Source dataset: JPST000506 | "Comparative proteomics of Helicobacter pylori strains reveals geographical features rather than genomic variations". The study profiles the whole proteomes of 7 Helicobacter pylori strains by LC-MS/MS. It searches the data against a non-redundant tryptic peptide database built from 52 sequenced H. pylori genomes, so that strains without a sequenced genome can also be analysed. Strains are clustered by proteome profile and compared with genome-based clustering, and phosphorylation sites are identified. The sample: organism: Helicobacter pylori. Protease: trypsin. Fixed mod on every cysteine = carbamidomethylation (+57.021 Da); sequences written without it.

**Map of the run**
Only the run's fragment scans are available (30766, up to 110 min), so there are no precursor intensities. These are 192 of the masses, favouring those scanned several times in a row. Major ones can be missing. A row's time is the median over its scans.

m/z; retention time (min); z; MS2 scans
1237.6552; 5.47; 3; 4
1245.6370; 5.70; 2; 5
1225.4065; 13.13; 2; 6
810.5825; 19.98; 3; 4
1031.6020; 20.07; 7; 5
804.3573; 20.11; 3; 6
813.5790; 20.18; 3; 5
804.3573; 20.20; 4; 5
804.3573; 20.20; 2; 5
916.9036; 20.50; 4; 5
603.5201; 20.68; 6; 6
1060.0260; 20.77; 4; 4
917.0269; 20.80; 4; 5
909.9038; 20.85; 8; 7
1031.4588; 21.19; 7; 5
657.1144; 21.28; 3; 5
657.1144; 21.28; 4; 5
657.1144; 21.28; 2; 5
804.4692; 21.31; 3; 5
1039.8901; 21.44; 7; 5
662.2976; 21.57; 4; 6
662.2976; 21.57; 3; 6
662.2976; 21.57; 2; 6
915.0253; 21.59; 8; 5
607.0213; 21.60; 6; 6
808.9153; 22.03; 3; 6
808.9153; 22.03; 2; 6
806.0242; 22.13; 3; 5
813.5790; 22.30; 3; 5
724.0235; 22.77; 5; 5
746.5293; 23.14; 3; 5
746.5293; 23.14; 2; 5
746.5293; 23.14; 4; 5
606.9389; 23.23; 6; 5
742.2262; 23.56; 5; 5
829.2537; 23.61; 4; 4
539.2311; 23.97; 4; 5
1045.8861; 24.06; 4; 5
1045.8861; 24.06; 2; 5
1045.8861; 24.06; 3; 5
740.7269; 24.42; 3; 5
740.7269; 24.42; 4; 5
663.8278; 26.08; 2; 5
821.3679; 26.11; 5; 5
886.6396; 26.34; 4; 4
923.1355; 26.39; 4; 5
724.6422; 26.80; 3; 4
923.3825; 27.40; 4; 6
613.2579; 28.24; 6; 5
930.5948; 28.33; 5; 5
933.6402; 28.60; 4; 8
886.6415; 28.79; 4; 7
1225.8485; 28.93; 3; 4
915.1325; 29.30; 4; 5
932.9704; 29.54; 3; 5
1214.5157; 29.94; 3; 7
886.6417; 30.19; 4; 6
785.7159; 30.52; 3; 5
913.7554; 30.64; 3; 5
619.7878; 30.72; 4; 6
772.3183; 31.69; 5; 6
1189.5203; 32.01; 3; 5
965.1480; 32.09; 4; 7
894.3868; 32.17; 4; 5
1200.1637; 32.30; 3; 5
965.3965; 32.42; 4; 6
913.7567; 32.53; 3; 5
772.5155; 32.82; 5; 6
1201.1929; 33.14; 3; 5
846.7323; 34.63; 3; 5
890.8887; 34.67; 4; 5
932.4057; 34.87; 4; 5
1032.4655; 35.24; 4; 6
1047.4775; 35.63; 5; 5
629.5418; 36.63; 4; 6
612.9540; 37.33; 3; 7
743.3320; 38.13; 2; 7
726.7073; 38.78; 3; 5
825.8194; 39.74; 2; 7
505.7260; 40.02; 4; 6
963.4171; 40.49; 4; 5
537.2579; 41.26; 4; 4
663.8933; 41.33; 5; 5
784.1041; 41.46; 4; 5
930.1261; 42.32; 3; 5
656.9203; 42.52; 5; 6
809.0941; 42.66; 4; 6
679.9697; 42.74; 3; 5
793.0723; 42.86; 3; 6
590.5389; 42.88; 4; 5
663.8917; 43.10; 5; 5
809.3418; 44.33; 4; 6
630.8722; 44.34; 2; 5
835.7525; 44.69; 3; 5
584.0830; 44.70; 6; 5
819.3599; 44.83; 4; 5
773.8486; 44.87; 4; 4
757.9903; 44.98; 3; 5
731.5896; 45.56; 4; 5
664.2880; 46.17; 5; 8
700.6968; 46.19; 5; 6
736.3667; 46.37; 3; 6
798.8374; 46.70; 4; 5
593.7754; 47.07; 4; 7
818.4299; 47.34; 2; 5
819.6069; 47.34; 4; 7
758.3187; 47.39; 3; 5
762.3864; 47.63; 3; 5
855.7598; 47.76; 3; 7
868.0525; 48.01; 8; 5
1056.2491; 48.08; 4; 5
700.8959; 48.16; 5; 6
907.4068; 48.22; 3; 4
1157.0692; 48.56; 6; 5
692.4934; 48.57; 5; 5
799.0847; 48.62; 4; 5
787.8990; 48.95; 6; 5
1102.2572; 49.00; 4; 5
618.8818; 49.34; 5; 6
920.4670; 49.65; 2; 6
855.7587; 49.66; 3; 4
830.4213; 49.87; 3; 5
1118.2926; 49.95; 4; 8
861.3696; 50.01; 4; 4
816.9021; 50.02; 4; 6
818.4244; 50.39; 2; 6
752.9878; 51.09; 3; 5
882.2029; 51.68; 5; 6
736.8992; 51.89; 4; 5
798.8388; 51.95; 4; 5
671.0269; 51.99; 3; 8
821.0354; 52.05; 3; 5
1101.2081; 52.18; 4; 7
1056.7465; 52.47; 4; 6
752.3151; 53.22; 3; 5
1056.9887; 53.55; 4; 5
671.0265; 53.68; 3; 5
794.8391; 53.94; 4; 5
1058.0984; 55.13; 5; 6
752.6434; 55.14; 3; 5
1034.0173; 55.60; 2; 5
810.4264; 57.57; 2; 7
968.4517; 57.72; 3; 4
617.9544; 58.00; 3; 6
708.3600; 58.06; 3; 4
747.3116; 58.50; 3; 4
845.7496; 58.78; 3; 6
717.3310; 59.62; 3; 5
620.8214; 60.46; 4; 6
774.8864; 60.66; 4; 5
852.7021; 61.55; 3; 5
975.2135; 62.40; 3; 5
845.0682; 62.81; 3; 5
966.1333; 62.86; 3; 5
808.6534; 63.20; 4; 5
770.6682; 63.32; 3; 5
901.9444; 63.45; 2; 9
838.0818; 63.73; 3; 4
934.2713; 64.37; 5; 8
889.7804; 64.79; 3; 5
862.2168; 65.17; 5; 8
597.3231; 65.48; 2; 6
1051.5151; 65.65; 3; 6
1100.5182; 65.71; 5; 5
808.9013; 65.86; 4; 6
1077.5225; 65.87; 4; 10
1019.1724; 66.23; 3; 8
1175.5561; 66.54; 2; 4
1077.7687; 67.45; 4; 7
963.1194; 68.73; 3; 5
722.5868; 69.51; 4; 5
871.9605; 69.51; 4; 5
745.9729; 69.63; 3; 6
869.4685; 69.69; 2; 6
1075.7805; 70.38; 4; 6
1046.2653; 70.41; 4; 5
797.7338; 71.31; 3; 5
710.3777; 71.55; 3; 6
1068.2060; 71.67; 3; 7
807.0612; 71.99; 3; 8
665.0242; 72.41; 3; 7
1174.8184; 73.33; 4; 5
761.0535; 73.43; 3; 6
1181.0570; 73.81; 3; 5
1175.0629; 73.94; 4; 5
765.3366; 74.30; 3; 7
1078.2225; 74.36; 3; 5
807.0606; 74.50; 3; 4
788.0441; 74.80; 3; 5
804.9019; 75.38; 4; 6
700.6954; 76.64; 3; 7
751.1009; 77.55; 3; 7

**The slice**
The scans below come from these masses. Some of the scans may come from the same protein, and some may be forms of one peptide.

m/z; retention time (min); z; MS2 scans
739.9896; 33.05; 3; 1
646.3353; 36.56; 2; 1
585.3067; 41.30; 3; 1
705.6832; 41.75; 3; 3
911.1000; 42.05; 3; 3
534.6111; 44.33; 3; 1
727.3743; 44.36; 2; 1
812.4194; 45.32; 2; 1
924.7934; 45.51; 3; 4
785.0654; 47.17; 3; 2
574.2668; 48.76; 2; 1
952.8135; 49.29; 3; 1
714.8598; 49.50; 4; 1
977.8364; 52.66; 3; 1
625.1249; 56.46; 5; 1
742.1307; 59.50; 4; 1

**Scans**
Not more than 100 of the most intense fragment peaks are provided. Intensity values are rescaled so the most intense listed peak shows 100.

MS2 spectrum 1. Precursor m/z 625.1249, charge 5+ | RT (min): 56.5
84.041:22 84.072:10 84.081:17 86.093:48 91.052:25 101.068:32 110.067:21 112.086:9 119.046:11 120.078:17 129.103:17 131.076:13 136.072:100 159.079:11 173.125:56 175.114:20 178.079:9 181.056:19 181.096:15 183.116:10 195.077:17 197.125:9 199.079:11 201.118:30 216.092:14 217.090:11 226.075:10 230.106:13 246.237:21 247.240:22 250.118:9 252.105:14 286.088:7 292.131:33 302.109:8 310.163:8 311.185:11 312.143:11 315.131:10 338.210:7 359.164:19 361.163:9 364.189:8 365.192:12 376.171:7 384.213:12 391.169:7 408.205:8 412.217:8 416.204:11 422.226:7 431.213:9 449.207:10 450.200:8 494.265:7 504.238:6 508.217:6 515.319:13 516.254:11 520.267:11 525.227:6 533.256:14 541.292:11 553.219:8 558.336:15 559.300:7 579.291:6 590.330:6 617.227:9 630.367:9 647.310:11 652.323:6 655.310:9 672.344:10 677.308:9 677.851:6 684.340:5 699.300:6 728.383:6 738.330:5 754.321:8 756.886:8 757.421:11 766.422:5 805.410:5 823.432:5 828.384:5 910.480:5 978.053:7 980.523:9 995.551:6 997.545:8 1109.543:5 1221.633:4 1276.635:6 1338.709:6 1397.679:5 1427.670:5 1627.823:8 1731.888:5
Assigned peaks: 101.068 = Imm-Q | 112.086 = Imm-R-NH3 | 173.125 = a2 | 175.114 = y1 | 183.116 = b2-H2O | 201.118 = b2 | 364.189 = b3 | 558.336 = y4-NH3 | 672.344 = y5-NH3 | 677.851 = y11 2+ | 756.886 = y13 2+
Potential peptides:
  TVYQLNQSAYSQLLSATQELGHNPFRR | toss-up, 60%
Protein: Putative Outer membrane protein (A0A6F8EKS1), if the peptide is right

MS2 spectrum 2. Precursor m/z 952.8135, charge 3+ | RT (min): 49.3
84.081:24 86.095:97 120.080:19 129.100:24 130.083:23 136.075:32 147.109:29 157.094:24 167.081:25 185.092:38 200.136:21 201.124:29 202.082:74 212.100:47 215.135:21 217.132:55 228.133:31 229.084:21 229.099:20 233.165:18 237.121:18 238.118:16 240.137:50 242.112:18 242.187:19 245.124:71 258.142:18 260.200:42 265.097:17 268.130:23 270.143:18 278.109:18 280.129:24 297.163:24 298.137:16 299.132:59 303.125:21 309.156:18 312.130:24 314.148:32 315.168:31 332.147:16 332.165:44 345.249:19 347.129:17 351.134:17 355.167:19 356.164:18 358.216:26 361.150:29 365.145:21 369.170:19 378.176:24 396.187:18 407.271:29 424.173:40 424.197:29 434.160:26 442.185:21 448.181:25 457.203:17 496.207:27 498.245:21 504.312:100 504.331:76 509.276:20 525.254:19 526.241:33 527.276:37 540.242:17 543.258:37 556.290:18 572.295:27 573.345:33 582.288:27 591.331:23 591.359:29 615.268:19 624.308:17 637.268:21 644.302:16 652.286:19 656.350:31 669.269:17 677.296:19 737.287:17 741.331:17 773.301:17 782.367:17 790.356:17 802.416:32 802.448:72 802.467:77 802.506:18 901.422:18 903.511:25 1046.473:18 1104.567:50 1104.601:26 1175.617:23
Assigned peaks: 84.081 = Imm-K-NH3 | 86.095 = Imm-L/I | 120.080 = Imm-F | 129.100 = y1-H2O | 130.083 = y1-NH3 | 136.075 = Imm-Y | 147.109 = y1 | 240.137 = b3-H2O | 242.187 = y2-H2O | 258.142 = b3 | 260.200 = y2 | 299.132 = internal-PNS | 314.148 = internal-SPF-H2O | 315.168 = internal-LSN | 332.165 = internal-SPF | 358.216 = internal-PFL | 365.145 = internal-YNS | 396.187 = internal-PNSP | 407.271 = y3 | 442.185 = b5-NH3 | 504.312 = y4 | 509.276 = y9 2+ | 543.258 = internal-PNSPF | 572.295 = b6 | 573.345 = y5-H2O | 591.359 = y5 | 656.350 = internal-PNSPFL | 782.367 = b8-H2O | 802.448 = y7 | 901.422 = b9 | 903.511 = y8 | 1046.473 = b10-H2O | 1104.567 = y10 | 1175.617 = y11
Potential peptides:
  GSLSNLNNTYNSITTTASNTPNSPFLK | likely, 70%
  GSLNNLNSTYNSITTTASNTPNSPFLK | long shot, 30%
Different peptides fit this precursor.
Protein: Putative Outer membrane protein (A0A6F8EKS1), if the peptide is right

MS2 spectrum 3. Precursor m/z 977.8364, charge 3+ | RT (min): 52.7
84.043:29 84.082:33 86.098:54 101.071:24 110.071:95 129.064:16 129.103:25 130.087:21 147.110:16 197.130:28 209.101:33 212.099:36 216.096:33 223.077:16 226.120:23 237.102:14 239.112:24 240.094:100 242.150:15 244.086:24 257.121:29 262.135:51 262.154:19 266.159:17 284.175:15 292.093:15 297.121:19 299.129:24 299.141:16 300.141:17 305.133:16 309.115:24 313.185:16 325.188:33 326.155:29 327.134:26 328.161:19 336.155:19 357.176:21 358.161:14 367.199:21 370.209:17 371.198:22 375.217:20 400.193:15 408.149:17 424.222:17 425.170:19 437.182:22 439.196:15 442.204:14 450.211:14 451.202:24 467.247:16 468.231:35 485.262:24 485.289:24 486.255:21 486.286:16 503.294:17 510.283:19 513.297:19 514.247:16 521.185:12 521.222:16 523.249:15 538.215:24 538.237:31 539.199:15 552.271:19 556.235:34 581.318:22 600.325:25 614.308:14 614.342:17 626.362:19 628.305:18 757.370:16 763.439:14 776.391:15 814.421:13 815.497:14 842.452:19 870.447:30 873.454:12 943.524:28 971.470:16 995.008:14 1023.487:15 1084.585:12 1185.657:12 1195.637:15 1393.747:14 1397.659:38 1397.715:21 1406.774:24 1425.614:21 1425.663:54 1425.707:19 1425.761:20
Assigned peaks: 84.043 = a1 | 84.082 = Imm-K-NH3 | 86.098 = Imm-L/I | 101.071 = Imm-Q | 110.071 = Imm-H | 129.103 = y1-H2O | 130.087 = y1-NH3 | 147.110 = y1 | 212.099 = a2 | 223.077 = b2-NH3 | 240.094 = b2 | 262.135 = y2 | 299.129 = a3 | 309.115 = b3-H2O | 313.185 = internal-QAI | 327.134 = b3 | 328.161 = internal-QQA | 357.176 = internal-NEI | 358.161 = internal-LED | 370.209 = internal-IQQ | 375.217 = y3 | 400.193 = internal-RNE | 437.182 = b4-H2O | 442.204 = internal-ANQQ | 451.202 = internal-HANQ | 485.262 = y4-H2O | 486.255 = y4-NH3 | 503.294 = y4 | 538.215 = b5-H2O | 539.199 = b5-NH3 | 556.235 = b5 | 614.308 = y5-NH3 | 943.524 = y8 | 995.008 = b17 2+ | 1185.657 = y10 | 1393.747 = y12 | 1397.659 = a12 | 1425.663 = b12
Potential peptides:
  [-17.0265]-QQSQTLEDLRNEIHANQQAIQQLDK | very likely, 90%
Protein: Tetratricopeptide repeat protein (B0X64_03380, A0A2A6UWK5)

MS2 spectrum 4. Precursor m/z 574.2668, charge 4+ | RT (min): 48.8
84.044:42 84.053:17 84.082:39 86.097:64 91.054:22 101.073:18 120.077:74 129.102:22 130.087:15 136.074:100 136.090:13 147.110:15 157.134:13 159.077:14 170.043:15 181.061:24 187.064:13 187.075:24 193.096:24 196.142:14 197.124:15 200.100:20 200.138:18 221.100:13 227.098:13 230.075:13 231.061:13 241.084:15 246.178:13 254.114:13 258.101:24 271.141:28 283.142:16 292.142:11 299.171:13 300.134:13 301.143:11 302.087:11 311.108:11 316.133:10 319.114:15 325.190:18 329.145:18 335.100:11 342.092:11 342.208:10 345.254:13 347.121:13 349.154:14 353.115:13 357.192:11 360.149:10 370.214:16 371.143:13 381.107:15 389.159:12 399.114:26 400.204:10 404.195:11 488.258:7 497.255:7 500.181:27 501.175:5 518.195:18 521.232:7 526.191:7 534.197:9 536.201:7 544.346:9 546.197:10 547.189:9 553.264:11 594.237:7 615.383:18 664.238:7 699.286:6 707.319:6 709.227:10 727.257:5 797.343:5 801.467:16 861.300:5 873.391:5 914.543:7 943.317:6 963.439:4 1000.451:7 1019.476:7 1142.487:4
Assigned peaks: 84.044 = Imm-E-H2O | 84.082 = Imm-K-NH3 | 86.097 = Imm-L/I | 101.073 = Imm-Q | 129.102 = y1-H2O | 130.087 = y1-NH3 | 136.074 = Imm-Y | 147.110 = y1 | 246.178 = y2 | 271.141 = internal-AAQ | 299.171 = internal-QIG | 329.145 = internal-GEAA | 342.092 = b3-H2O | 345.254 = y3 | 349.154 = internal-GYQ | 370.214 = internal-AAQV | 399.114 = b4-H2O | 544.346 = y5 | 546.197 = b5-H2O | 615.383 = y6 | 709.227 = b6-H2O | 727.257 = b6 | 801.467 = y8 | 914.543 = y9 | 943.317 = b8-H2O
Potential peptides:
  EDDGFYM[+15.9949]SAGYQIGEAAQVVK | very likely, 90%
Protein: Adhesin-binding fucosylated histo-blood group antigen (babB, Q7WV71)

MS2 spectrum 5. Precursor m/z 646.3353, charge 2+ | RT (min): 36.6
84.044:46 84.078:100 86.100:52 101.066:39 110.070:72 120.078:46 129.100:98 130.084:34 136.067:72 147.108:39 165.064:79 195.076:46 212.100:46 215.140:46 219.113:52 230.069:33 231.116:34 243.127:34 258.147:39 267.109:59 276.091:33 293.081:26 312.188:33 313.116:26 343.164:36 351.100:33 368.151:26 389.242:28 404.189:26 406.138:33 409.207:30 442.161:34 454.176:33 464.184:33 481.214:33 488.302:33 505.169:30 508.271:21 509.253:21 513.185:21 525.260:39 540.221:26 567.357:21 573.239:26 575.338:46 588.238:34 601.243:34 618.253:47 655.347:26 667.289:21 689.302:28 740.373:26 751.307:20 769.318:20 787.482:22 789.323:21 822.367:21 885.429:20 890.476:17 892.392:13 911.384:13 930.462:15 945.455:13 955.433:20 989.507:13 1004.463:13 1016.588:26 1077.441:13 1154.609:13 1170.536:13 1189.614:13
Assigned peaks: 84.044 = Imm-E-H2O | 84.078 = Imm-K-NH3 | 129.100 = y1-H2O | 130.084 = y1-NH3 | 147.108 = y1 | 212.100 = b2-CH4SO | 258.147 = y2-H2O | 276.091 = b2 | 389.242 = y3 | 488.302 = y4 | 505.169 = b4 | 575.338 = y5 | 601.243 = b5-NH3 | 618.253 = b5 | 787.482 = y7 | 885.429 = b8-H2O | 1016.588 = y9
Potential peptides:
  M[+15.9949]QDNLVSVIEK | near certain, 99%
Protein: Protein disulfide-isomerase DsbK (dsbK, A0A7K1NYD7)

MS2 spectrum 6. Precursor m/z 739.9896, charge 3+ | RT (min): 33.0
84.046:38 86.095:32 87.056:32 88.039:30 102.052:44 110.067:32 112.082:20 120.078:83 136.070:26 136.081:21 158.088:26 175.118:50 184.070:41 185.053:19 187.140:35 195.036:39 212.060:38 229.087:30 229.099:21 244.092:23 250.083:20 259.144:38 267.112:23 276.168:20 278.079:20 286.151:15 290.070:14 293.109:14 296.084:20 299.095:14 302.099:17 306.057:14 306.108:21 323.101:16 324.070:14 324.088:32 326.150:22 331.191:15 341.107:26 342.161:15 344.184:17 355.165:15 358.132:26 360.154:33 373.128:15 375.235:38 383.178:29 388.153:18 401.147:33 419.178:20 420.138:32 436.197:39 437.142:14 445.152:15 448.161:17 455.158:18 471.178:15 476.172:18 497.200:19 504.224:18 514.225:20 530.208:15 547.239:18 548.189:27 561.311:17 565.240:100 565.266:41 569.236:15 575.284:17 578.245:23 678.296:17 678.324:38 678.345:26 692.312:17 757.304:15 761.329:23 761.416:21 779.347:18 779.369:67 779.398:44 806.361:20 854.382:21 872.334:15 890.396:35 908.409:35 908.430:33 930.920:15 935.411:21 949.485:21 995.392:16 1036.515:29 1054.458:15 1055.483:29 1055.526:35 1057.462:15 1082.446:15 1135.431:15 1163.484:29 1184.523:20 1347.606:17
Assigned peaks: 84.046 = Imm-E-H2O | 86.095 = Imm-L/I | 87.056 = a1 | 102.052 = Imm-E | 120.078 = Imm-F | 158.088 = y1-NH3 | 175.118 = y1 | 229.087 = b2 | 259.144 = y2-NH3 | 276.168 = y2 | 341.107 = b3-NH3 | 344.184 = internal-ETI | 358.132 = b3 | 419.178 = y3-NH3 | 436.197 = y3 | 455.158 = b4-NH3 | 547.239 = y4-H2O | 565.240 = y4 | 678.324 = y5 | 779.369 = y6 | 890.396 = y7-H2O | 908.409 = y7 | 930.920 = y14 2+ | 1055.483 = y8 | 1163.484 = b9 | 1184.523 = y9 | 1347.606 = y10
Potential peptides:
  NNENNERYEFETIECTR | near certain, 99%
Protein: a variant or close relative of Citrate synthase (gltA, Q9ZN37)

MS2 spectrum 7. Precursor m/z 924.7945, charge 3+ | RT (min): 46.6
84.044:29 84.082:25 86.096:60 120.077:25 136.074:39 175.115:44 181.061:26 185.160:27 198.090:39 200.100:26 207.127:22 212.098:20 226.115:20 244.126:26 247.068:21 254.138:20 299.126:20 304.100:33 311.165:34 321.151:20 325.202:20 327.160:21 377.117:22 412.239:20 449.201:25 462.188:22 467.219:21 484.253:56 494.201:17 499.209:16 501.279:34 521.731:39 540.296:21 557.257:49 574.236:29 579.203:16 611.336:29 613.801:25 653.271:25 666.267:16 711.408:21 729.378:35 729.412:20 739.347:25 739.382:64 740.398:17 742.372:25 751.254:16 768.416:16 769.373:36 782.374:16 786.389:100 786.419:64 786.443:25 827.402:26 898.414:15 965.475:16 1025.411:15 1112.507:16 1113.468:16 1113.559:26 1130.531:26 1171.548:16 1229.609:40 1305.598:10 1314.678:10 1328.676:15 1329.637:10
Assigned peaks: nothing assigned
Potential peptides: unidentified

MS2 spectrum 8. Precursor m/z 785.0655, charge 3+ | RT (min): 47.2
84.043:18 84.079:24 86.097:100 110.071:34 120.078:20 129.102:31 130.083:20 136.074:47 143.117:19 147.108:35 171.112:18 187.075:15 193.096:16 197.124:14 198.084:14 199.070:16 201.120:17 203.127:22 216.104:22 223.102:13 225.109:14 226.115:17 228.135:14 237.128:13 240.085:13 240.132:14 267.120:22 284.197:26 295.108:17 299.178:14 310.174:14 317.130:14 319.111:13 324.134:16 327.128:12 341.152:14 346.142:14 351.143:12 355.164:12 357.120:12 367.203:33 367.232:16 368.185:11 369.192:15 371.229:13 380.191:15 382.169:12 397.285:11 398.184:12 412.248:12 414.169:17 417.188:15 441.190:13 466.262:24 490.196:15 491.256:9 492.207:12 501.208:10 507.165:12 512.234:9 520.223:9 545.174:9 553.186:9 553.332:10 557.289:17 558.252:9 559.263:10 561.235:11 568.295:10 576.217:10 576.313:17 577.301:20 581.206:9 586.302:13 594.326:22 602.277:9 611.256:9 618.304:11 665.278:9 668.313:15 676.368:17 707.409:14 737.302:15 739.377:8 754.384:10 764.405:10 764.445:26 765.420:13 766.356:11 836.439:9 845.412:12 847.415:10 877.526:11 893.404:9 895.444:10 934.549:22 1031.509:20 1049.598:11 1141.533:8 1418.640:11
Assigned peaks: 84.043 = Imm-Q-NH3 | 84.079 = Imm-K-NH3 | 86.097 = Imm-L/I | 129.102 = y1-H2O | 130.083 = y1-NH3 | 136.074 = Imm-Y | 147.108 = y1 | 228.135 = internal-GIG | 284.197 = internal-GII | 299.178 = internal-GIQ | 310.174 = y2 | 317.130 = internal-AMN | 367.203 = y3 | 371.229 = internal-GIIS | 466.262 = y4 | 577.301 = y5-NH3 | 594.326 = y5 | 707.409 = y6 | 764.445 = y7 | 877.526 = y8 | 934.549 = y9
Potential peptides:
  MGIISSQTNNGAMNGIGIQVGYK | very likely, 90%
Protein: a variant or close relative of Adhesin-binding fucosylated histo-blood group antigen (babB, Q7WV71)

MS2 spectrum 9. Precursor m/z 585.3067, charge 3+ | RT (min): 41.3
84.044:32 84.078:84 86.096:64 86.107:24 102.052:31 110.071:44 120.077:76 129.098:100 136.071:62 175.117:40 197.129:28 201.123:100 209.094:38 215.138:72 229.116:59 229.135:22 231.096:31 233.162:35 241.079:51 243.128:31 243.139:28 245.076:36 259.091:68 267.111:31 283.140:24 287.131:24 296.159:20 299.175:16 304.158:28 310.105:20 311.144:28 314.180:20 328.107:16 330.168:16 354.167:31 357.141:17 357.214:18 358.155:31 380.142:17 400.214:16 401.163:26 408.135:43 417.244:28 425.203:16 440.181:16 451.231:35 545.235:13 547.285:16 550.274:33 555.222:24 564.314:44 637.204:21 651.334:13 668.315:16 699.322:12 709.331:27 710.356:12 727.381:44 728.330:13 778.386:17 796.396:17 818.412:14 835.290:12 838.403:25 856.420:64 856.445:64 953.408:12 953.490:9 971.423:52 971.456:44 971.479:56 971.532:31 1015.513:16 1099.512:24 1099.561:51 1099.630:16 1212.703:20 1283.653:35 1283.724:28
Assigned peaks: 84.044 = Imm-E-H2O | 84.078 = Imm-K-NH3 | 86.096 = Imm-L/I | 102.052 = Imm-E | 175.117 = y1 | 201.123 = a2 | 229.116 = b2 | 287.131 = y2-NH3 | 304.158 = y2 | 330.168 = a3 | 357.214 = internal-LKD | 358.155 = b3 | 400.214 = y3-NH3 | 408.135 = internal-DEY | 417.244 = y3 | 440.181 = internal-EYF | 547.285 = y4-NH3 | 550.274 = y8 2+ | 564.314 = y4 | 710.356 = y5-NH3 | 727.381 = y5 | 838.403 = y6-H2O | 856.420 = y6 | 953.408 = y7-H2O | 971.456 = y7 | 1099.561 = y8 | 1283.653 = y10
Potential peptides:
  VEEIALKDEYFIER | near certain, 99%
Protein: Citrate synthase (gltA, Q9ZN37)

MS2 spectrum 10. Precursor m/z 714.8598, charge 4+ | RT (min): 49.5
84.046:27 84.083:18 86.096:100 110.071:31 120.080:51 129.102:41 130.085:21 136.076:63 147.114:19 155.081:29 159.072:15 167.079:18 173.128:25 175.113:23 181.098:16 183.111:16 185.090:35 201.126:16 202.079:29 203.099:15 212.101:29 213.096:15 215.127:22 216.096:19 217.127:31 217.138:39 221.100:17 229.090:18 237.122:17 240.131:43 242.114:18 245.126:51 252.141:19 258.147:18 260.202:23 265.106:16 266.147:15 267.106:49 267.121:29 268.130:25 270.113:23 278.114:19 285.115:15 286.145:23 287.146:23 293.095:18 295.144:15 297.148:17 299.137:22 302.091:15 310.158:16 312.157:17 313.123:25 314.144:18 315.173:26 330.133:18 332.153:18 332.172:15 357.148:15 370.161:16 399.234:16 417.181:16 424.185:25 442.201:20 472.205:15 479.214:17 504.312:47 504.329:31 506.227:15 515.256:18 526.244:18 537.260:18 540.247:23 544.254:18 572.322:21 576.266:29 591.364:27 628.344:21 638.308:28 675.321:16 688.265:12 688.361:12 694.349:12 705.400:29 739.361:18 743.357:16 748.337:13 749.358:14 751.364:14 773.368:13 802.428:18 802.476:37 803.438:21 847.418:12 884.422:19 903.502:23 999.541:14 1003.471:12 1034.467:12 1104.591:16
Assigned peaks: 84.083 = Imm-K-NH3 | 86.096 = Imm-L/I | 120.080 = Imm-F | 129.102 = y1-H2O | 130.085 = y1-NH3 | 136.076 = Imm-Y | 147.114 = y1 | 240.131 = b3-H2O | 258.147 = b3 | 260.202 = y2 | 299.137 = internal-PNS | 315.173 = internal-LSN | 442.201 = b5-NH3 | 504.312 = y4 | 544.254 = y10-NH3 2+ | 572.322 = b6 | 591.364 = y5 | 688.361 = y6-NH3 | 705.400 = y6 | 802.428 = y7 | 884.422 = b9-NH3 | 903.502 = y8 | 999.541 = y9-H2O | 1104.591 = y10
Potential peptides:
  GSLSNLNNTYNSITTTASNTPNSPFLK | likely, 75%
  GSLNNLNSTYNSITTTASNTPNSPFLK | long shot, 15%
Different peptides fit this precursor.
Protein: Putative Outer membrane protein (A0A6F8EKS1), if the peptide is right

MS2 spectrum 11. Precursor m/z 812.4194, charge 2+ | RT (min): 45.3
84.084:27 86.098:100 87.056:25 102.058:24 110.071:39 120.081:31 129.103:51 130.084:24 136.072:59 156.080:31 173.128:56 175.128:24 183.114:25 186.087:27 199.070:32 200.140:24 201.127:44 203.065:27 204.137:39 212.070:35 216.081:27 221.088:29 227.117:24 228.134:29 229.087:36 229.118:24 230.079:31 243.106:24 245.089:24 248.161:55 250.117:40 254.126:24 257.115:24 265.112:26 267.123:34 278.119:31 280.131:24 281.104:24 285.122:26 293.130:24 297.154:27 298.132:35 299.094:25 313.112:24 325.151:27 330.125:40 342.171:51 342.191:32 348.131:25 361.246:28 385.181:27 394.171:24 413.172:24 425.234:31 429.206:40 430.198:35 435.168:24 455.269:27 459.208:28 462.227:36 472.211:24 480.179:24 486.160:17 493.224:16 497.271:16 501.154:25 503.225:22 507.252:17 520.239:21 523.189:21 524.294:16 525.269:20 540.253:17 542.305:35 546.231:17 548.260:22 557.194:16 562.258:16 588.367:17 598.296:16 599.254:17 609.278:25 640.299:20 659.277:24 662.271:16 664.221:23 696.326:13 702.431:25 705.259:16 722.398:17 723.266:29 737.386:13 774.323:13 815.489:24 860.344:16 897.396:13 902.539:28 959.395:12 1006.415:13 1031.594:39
Assigned peaks: 84.084 = Imm-K-NH3 | 86.098 = Imm-L/I | 87.056 = Imm-N | 102.058 = Imm-E | 129.103 = y1-H2O | 130.084 = y1-NH3 | 173.128 = a2 | 183.114 = b2-H2O | 201.127 = b2 | 248.161 = y2 | 298.132 = b3-H2O | 361.246 = y3 | 413.172 = b4-NH3 | 430.198 = b4 | 455.269 = internal-LNNL | 480.179 = internal-SDNY | 588.367 = y5 | 702.431 = y6 | 705.259 = b6-NH3 | 815.489 = y7 | 902.539 = y8 | 1031.594 = y9
Potential peptides:
  LSDNYESLNNLLTK | near certain, 99%
Protein: a variant or close relative of Adhesin-binding fucosylated histo-blood group antigen (babB, Q7WV71)

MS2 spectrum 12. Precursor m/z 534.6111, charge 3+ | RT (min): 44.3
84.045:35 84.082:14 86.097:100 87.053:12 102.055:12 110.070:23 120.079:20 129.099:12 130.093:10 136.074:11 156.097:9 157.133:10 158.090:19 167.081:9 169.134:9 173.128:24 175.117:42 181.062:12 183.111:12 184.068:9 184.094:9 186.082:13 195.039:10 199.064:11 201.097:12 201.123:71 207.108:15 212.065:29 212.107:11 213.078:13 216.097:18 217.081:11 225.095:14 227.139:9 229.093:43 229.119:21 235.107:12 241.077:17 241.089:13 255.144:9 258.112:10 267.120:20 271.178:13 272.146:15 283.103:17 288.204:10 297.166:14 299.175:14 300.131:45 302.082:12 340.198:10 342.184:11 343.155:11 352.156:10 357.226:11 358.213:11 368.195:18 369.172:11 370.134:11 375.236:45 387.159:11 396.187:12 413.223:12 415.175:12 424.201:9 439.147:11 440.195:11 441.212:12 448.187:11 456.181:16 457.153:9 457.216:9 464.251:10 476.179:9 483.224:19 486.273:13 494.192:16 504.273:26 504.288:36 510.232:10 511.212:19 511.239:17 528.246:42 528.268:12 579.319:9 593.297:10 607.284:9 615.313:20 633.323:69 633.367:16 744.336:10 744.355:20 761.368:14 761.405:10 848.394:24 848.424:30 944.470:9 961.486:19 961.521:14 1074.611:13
Assigned peaks: 84.045 = Imm-E-H2O | 86.097 = Imm-L/I | 87.053 = Imm-N | 102.055 = Imm-E | 158.090 = y1-NH3 | 175.117 = y1 | 201.123 = a2 | 229.119 = b2 | 271.178 = y2-NH3 | 288.204 = y2 | 299.175 = internal-NAI | 300.131 = internal-NNA | 342.184 = internal-LNN | 343.155 = b3 | 357.226 = y3-H2O | 358.213 = y3-NH3 | 375.236 = y3 | 457.216 = b4 | 486.273 = y4-H2O | 504.273 = y4 | 510.232 = b5-H2O | 511.212 = b5-NH3 | 528.246 = b5 | 615.313 = y5-H2O | 633.323 = y5 | 744.355 = y6-NH3 | 761.368 = y6 | 848.424 = y7 | 944.470 = y8-NH3 | 961.486 = y8 | 1074.611 = y9
Potential peptides:
  DLNNAILSQEESLR | near certain, 99%
Protein: Tetratricopeptide repeat protein (B0X64_03380, A0A2A6UWK5)

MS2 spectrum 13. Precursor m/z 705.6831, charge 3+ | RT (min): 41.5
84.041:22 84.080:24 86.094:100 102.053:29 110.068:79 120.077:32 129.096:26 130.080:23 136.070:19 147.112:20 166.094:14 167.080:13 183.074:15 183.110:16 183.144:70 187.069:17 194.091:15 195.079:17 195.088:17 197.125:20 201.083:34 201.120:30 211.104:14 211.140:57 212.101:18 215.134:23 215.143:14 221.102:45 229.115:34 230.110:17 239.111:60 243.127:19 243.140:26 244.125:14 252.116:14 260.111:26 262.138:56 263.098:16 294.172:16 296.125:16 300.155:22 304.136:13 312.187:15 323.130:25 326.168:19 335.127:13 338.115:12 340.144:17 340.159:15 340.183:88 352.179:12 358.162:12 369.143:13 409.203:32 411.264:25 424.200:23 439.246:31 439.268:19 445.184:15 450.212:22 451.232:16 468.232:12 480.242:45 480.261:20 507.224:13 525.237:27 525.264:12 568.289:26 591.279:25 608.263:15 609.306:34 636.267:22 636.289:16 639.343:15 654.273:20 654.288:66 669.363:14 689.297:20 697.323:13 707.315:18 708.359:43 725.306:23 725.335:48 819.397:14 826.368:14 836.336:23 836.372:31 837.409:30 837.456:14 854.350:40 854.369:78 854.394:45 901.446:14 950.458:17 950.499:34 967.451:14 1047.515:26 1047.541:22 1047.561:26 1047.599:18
Assigned peaks: 84.080 = Imm-K-NH3 | 86.094 = Imm-L/I | 102.053 = Imm-E | 110.068 = a1 | 147.112 = y1 | 221.102 = b2-H2O | 239.111 = b2 | 244.125 = y2-H2O | 262.138 = y2 | 300.155 = internal-VEA | 340.159 = b3 | 340.183 = internal-PLE | 358.162 = internal-EVE | 409.203 = y3 | 450.212 = b4-H2O | 468.232 = b4 | 480.242 = y4 | 507.224 = b5-H2O | 525.237 = b5 | 591.279 = y5-H2O | 609.306 = y5 | 636.267 = b6-H2O | 639.343 = internal-PLEVEA | 654.288 = b6 | 697.323 = a7 | 707.315 = b7-H2O | 708.359 = y6 | 725.335 = b7 | 819.397 = y7-H2O | 826.368 = a8 | 836.336 = b8-H2O | 837.409 = y7 | 854.369 = b8 | 950.458 = b9-NH3 | 950.499 = y8 | 967.451 = b9 | 1047.541 = y9
Potential peptides:
  HTTQGEAEITPLEVEAFDK | near certain, 99%
Protein: a variant or close relative of Citrate synthase (gltA, Q9ZN37)

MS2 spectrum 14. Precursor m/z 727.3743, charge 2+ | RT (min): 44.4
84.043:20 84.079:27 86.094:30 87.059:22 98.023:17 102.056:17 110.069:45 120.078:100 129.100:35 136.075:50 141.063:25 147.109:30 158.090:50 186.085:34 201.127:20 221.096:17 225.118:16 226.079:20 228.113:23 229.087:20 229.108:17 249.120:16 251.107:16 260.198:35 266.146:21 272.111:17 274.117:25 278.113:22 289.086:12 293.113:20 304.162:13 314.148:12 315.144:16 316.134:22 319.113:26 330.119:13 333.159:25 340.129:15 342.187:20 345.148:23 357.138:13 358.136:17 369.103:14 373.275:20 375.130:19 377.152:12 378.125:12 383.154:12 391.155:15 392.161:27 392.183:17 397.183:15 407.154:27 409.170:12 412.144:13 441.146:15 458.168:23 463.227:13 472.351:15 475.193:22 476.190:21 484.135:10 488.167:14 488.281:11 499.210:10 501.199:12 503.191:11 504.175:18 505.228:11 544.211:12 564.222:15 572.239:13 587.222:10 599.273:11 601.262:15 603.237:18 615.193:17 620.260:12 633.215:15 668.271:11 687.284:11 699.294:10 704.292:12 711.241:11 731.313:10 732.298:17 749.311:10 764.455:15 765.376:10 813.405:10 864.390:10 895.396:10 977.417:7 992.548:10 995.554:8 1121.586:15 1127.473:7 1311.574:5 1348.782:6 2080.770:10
Assigned peaks: 84.043 = Imm-E-H2O | 84.079 = Imm-K-NH3 | 86.094 = Imm-L/I | 102.056 = Imm-E | 120.078 = Imm-F | 129.100 = y1-H2O | 136.075 = Imm-Y | 147.109 = y1 | 158.090 = a2 | 186.085 = b2 | 260.198 = y2 | 315.144 = b3-H2O | 316.134 = b3-NH3 | 333.159 = b3 | 340.129 = internal-ENN-H2O | 358.136 = internal-ENN | 373.275 = y3 | 391.155 = internal-FEN | 392.161 = internal-NNY | 392.183 = internal-YEV | 407.154 = internal-NYE | 472.351 = y4 | 764.455 = y6 | 992.548 = y8 | 1121.586 = y9
Potential peptides:
  NAFENNYEVLLK | near certain, 99%
Protein: phospholipase D (F7218_01090, A0A7K1NYJ6)

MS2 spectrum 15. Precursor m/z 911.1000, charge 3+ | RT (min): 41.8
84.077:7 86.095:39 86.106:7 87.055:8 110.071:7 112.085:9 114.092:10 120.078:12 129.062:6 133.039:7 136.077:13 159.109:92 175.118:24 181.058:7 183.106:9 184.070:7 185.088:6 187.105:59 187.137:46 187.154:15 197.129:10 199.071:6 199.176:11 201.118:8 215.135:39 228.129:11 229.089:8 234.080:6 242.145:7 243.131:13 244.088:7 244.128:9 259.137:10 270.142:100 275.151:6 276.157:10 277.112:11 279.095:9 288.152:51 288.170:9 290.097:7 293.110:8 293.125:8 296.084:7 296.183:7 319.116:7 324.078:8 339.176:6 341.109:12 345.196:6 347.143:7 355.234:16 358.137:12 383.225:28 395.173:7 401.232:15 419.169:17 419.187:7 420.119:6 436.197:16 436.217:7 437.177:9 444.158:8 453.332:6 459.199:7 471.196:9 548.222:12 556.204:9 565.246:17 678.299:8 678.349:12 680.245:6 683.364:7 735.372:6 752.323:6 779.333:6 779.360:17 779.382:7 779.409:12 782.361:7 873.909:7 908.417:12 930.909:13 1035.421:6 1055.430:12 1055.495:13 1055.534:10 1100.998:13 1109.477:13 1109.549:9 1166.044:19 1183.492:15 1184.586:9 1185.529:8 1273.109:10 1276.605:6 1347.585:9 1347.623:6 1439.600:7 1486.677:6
Against scan 6, the neutral mass is about 513.33 Da heavier. Shared peaks include that scan's y1, y3, y4, y6, y7, y8, y10 and y14 2+.
Assigned peaks: 86.095 = Imm-L/I | 87.055 = Imm-N | 112.085 = Imm-R-NH3 | 120.078 = Imm-F | 136.077 = Imm-Y | 159.109 = a2 | 175.118 = y1 | 187.105 = b2 | 197.129 = internal-TL-H2O | 215.135 = internal-TL | 229.089 = internal-NN | 243.131 = internal-IE | 259.137 = y2-NH3 | 270.142 = b3-H2O | 276.157 = y2 | 288.152 = b3 | 293.110 = internal-YE | 358.137 = internal-NNE | 383.225 = b4-H2O | 401.232 = b4 | 419.169 = y3-NH3 | 436.197 = y3 | 548.222 = y4-NH3 | 565.246 = y4 | 678.349 = y5 | 752.323 = y11 2+ | 779.382 = y6 | 873.909 = y13 2+ | 908.417 = y7 | 930.909 = y14 2+ | 1055.495 = y8 | 1100.998 = y17-NH3 2+ | 1109.477 = y17 2+ | 1166.044 = y18 2+ | 1273.109 = y20 2+ | 1347.585 = y10 | 1486.677 = y11-NH3
Potential peptides:
  SVTLINNENNERYEFETIECTR | near certain, 99%
Protein: a variant or close relative of Citrate synthase (gltA, Q9ZN37)

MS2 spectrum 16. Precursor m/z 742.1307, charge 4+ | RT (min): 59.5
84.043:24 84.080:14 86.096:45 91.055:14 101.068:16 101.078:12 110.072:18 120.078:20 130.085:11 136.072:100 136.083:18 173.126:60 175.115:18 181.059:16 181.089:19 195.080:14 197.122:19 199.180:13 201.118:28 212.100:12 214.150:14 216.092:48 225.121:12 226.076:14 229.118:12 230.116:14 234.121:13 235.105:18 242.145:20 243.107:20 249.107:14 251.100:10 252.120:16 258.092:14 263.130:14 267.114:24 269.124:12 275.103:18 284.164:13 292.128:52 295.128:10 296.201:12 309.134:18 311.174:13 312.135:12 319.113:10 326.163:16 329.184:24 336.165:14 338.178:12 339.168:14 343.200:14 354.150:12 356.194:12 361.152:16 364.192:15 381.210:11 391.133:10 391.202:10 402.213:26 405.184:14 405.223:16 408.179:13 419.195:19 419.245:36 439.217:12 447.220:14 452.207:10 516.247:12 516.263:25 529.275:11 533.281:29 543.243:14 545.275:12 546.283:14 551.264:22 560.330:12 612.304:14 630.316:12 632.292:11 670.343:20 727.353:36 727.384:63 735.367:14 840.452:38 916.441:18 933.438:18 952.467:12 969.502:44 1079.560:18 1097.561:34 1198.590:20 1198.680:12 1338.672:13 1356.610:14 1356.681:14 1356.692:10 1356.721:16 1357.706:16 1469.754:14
Assigned peaks: 84.043 = Imm-E-H2O | 86.096 = Imm-L/I | 110.072 = Imm-H | 120.078 = Imm-F | 173.126 = a2 | 175.115 = y1 | 201.118 = b2 | 309.134 = internal-GHN | 311.174 = internal-SQL-H2O | 329.184 = internal-SQL | 356.194 = internal-QLN | 364.192 = b3 | 391.202 = internal-VYQ | 402.213 = y3-NH3 | 419.245 = y3 | 516.263 = y4-NH3 | 533.281 = y4 | 670.343 = y5 | 727.353 = y6 | 735.367 = y13 2+ | 840.452 = y7 | 916.441 = b8-H2O | 952.467 = y8-NH3 | 969.502 = y8 | 1079.560 = y9-H2O | 1097.561 = y9 | 1198.590 = y10 | 1338.672 = y12-H2O | 1356.681 = y12 | 1357.706 = y12 13C | 1469.754 = y13
Potential peptides:
  TVYQLNQSAYSQLLSATQELGHNPFR | near certain, 99%
Protein: Putative Outer membrane protein (A0A6F8EKS1)

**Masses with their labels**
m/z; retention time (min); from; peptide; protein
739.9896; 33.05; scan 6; NNENNERYEFETIECTR; a variant or close relative of gltA
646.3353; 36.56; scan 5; M[+15.9949]QDNLVSVIEK; dsbK
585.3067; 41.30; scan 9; VEEIALKDEYFIER; gltA
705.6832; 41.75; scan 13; HTTQGEAEITPLEVEAFDK; a variant or close relative of gltA
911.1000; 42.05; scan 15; SVTLINNENNERYEFETIECTR; a variant or close relative of gltA
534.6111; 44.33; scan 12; DLNNAILSQEESLR; Tetratricopeptide repeat protein (A0A2A6UWK5)
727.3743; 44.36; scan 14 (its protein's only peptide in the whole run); NAFENNYEVLLK; phospholipase D (A0A7K1NYJ6) (rests on one peptide)
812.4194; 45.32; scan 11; LSDNYESLNNLLTK; a variant or close relative of babB
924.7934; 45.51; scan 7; no label; -
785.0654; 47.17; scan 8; MGIISSQTNNGAMNGIGIQVGYK; a variant or close relative of babB
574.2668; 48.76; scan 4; EDDGFYM[+15.9949]SAGYQIGEAAQVVK; babB
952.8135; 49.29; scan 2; GSLSNLNNTYNSITTTASNTPNSPFLK (uncertain); Putative Outer membrane protein (A0A6F8EKS1), if the peptide is right
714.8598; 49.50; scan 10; GSLSNLNNTYNSITTTASNTPNSPFLK (uncertain); Putative Outer membrane protein (A0A6F8EKS1), if the peptide is right
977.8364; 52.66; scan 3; [-17.0265]-QQSQTLEDLRNEIHANQQAIQQLDK; Tetratricopeptide repeat protein (A0A2A6UWK5)
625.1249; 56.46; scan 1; TVYQLNQSAYSQLLSATQELGHNPFRR (uncertain); Putative Outer membrane protein (A0A6F8EKS1), if the peptide is right
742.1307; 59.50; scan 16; TVYQLNQSAYSQLLSATQELGHNPFR; Putative Outer membrane protein (A0A6F8EKS1)

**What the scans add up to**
- Scans 3 and 12: 2 peptides of Tetratricopeptide repeat protein (B0X64_03380, A0A2A6UWK5). These scans cover residues 77-90 and 105-129 of its 331 residues.
- Scans 4, 8 and 11: 3 peptides of Adhesin-binding fucosylated histo-blood group antigen (babB, Q7WV71) or of its close relatives.
- Scans 6, 9, 13 and 15: 4 peptides of Citrate synthase (gltA, Q9ZN37) or of its close relatives.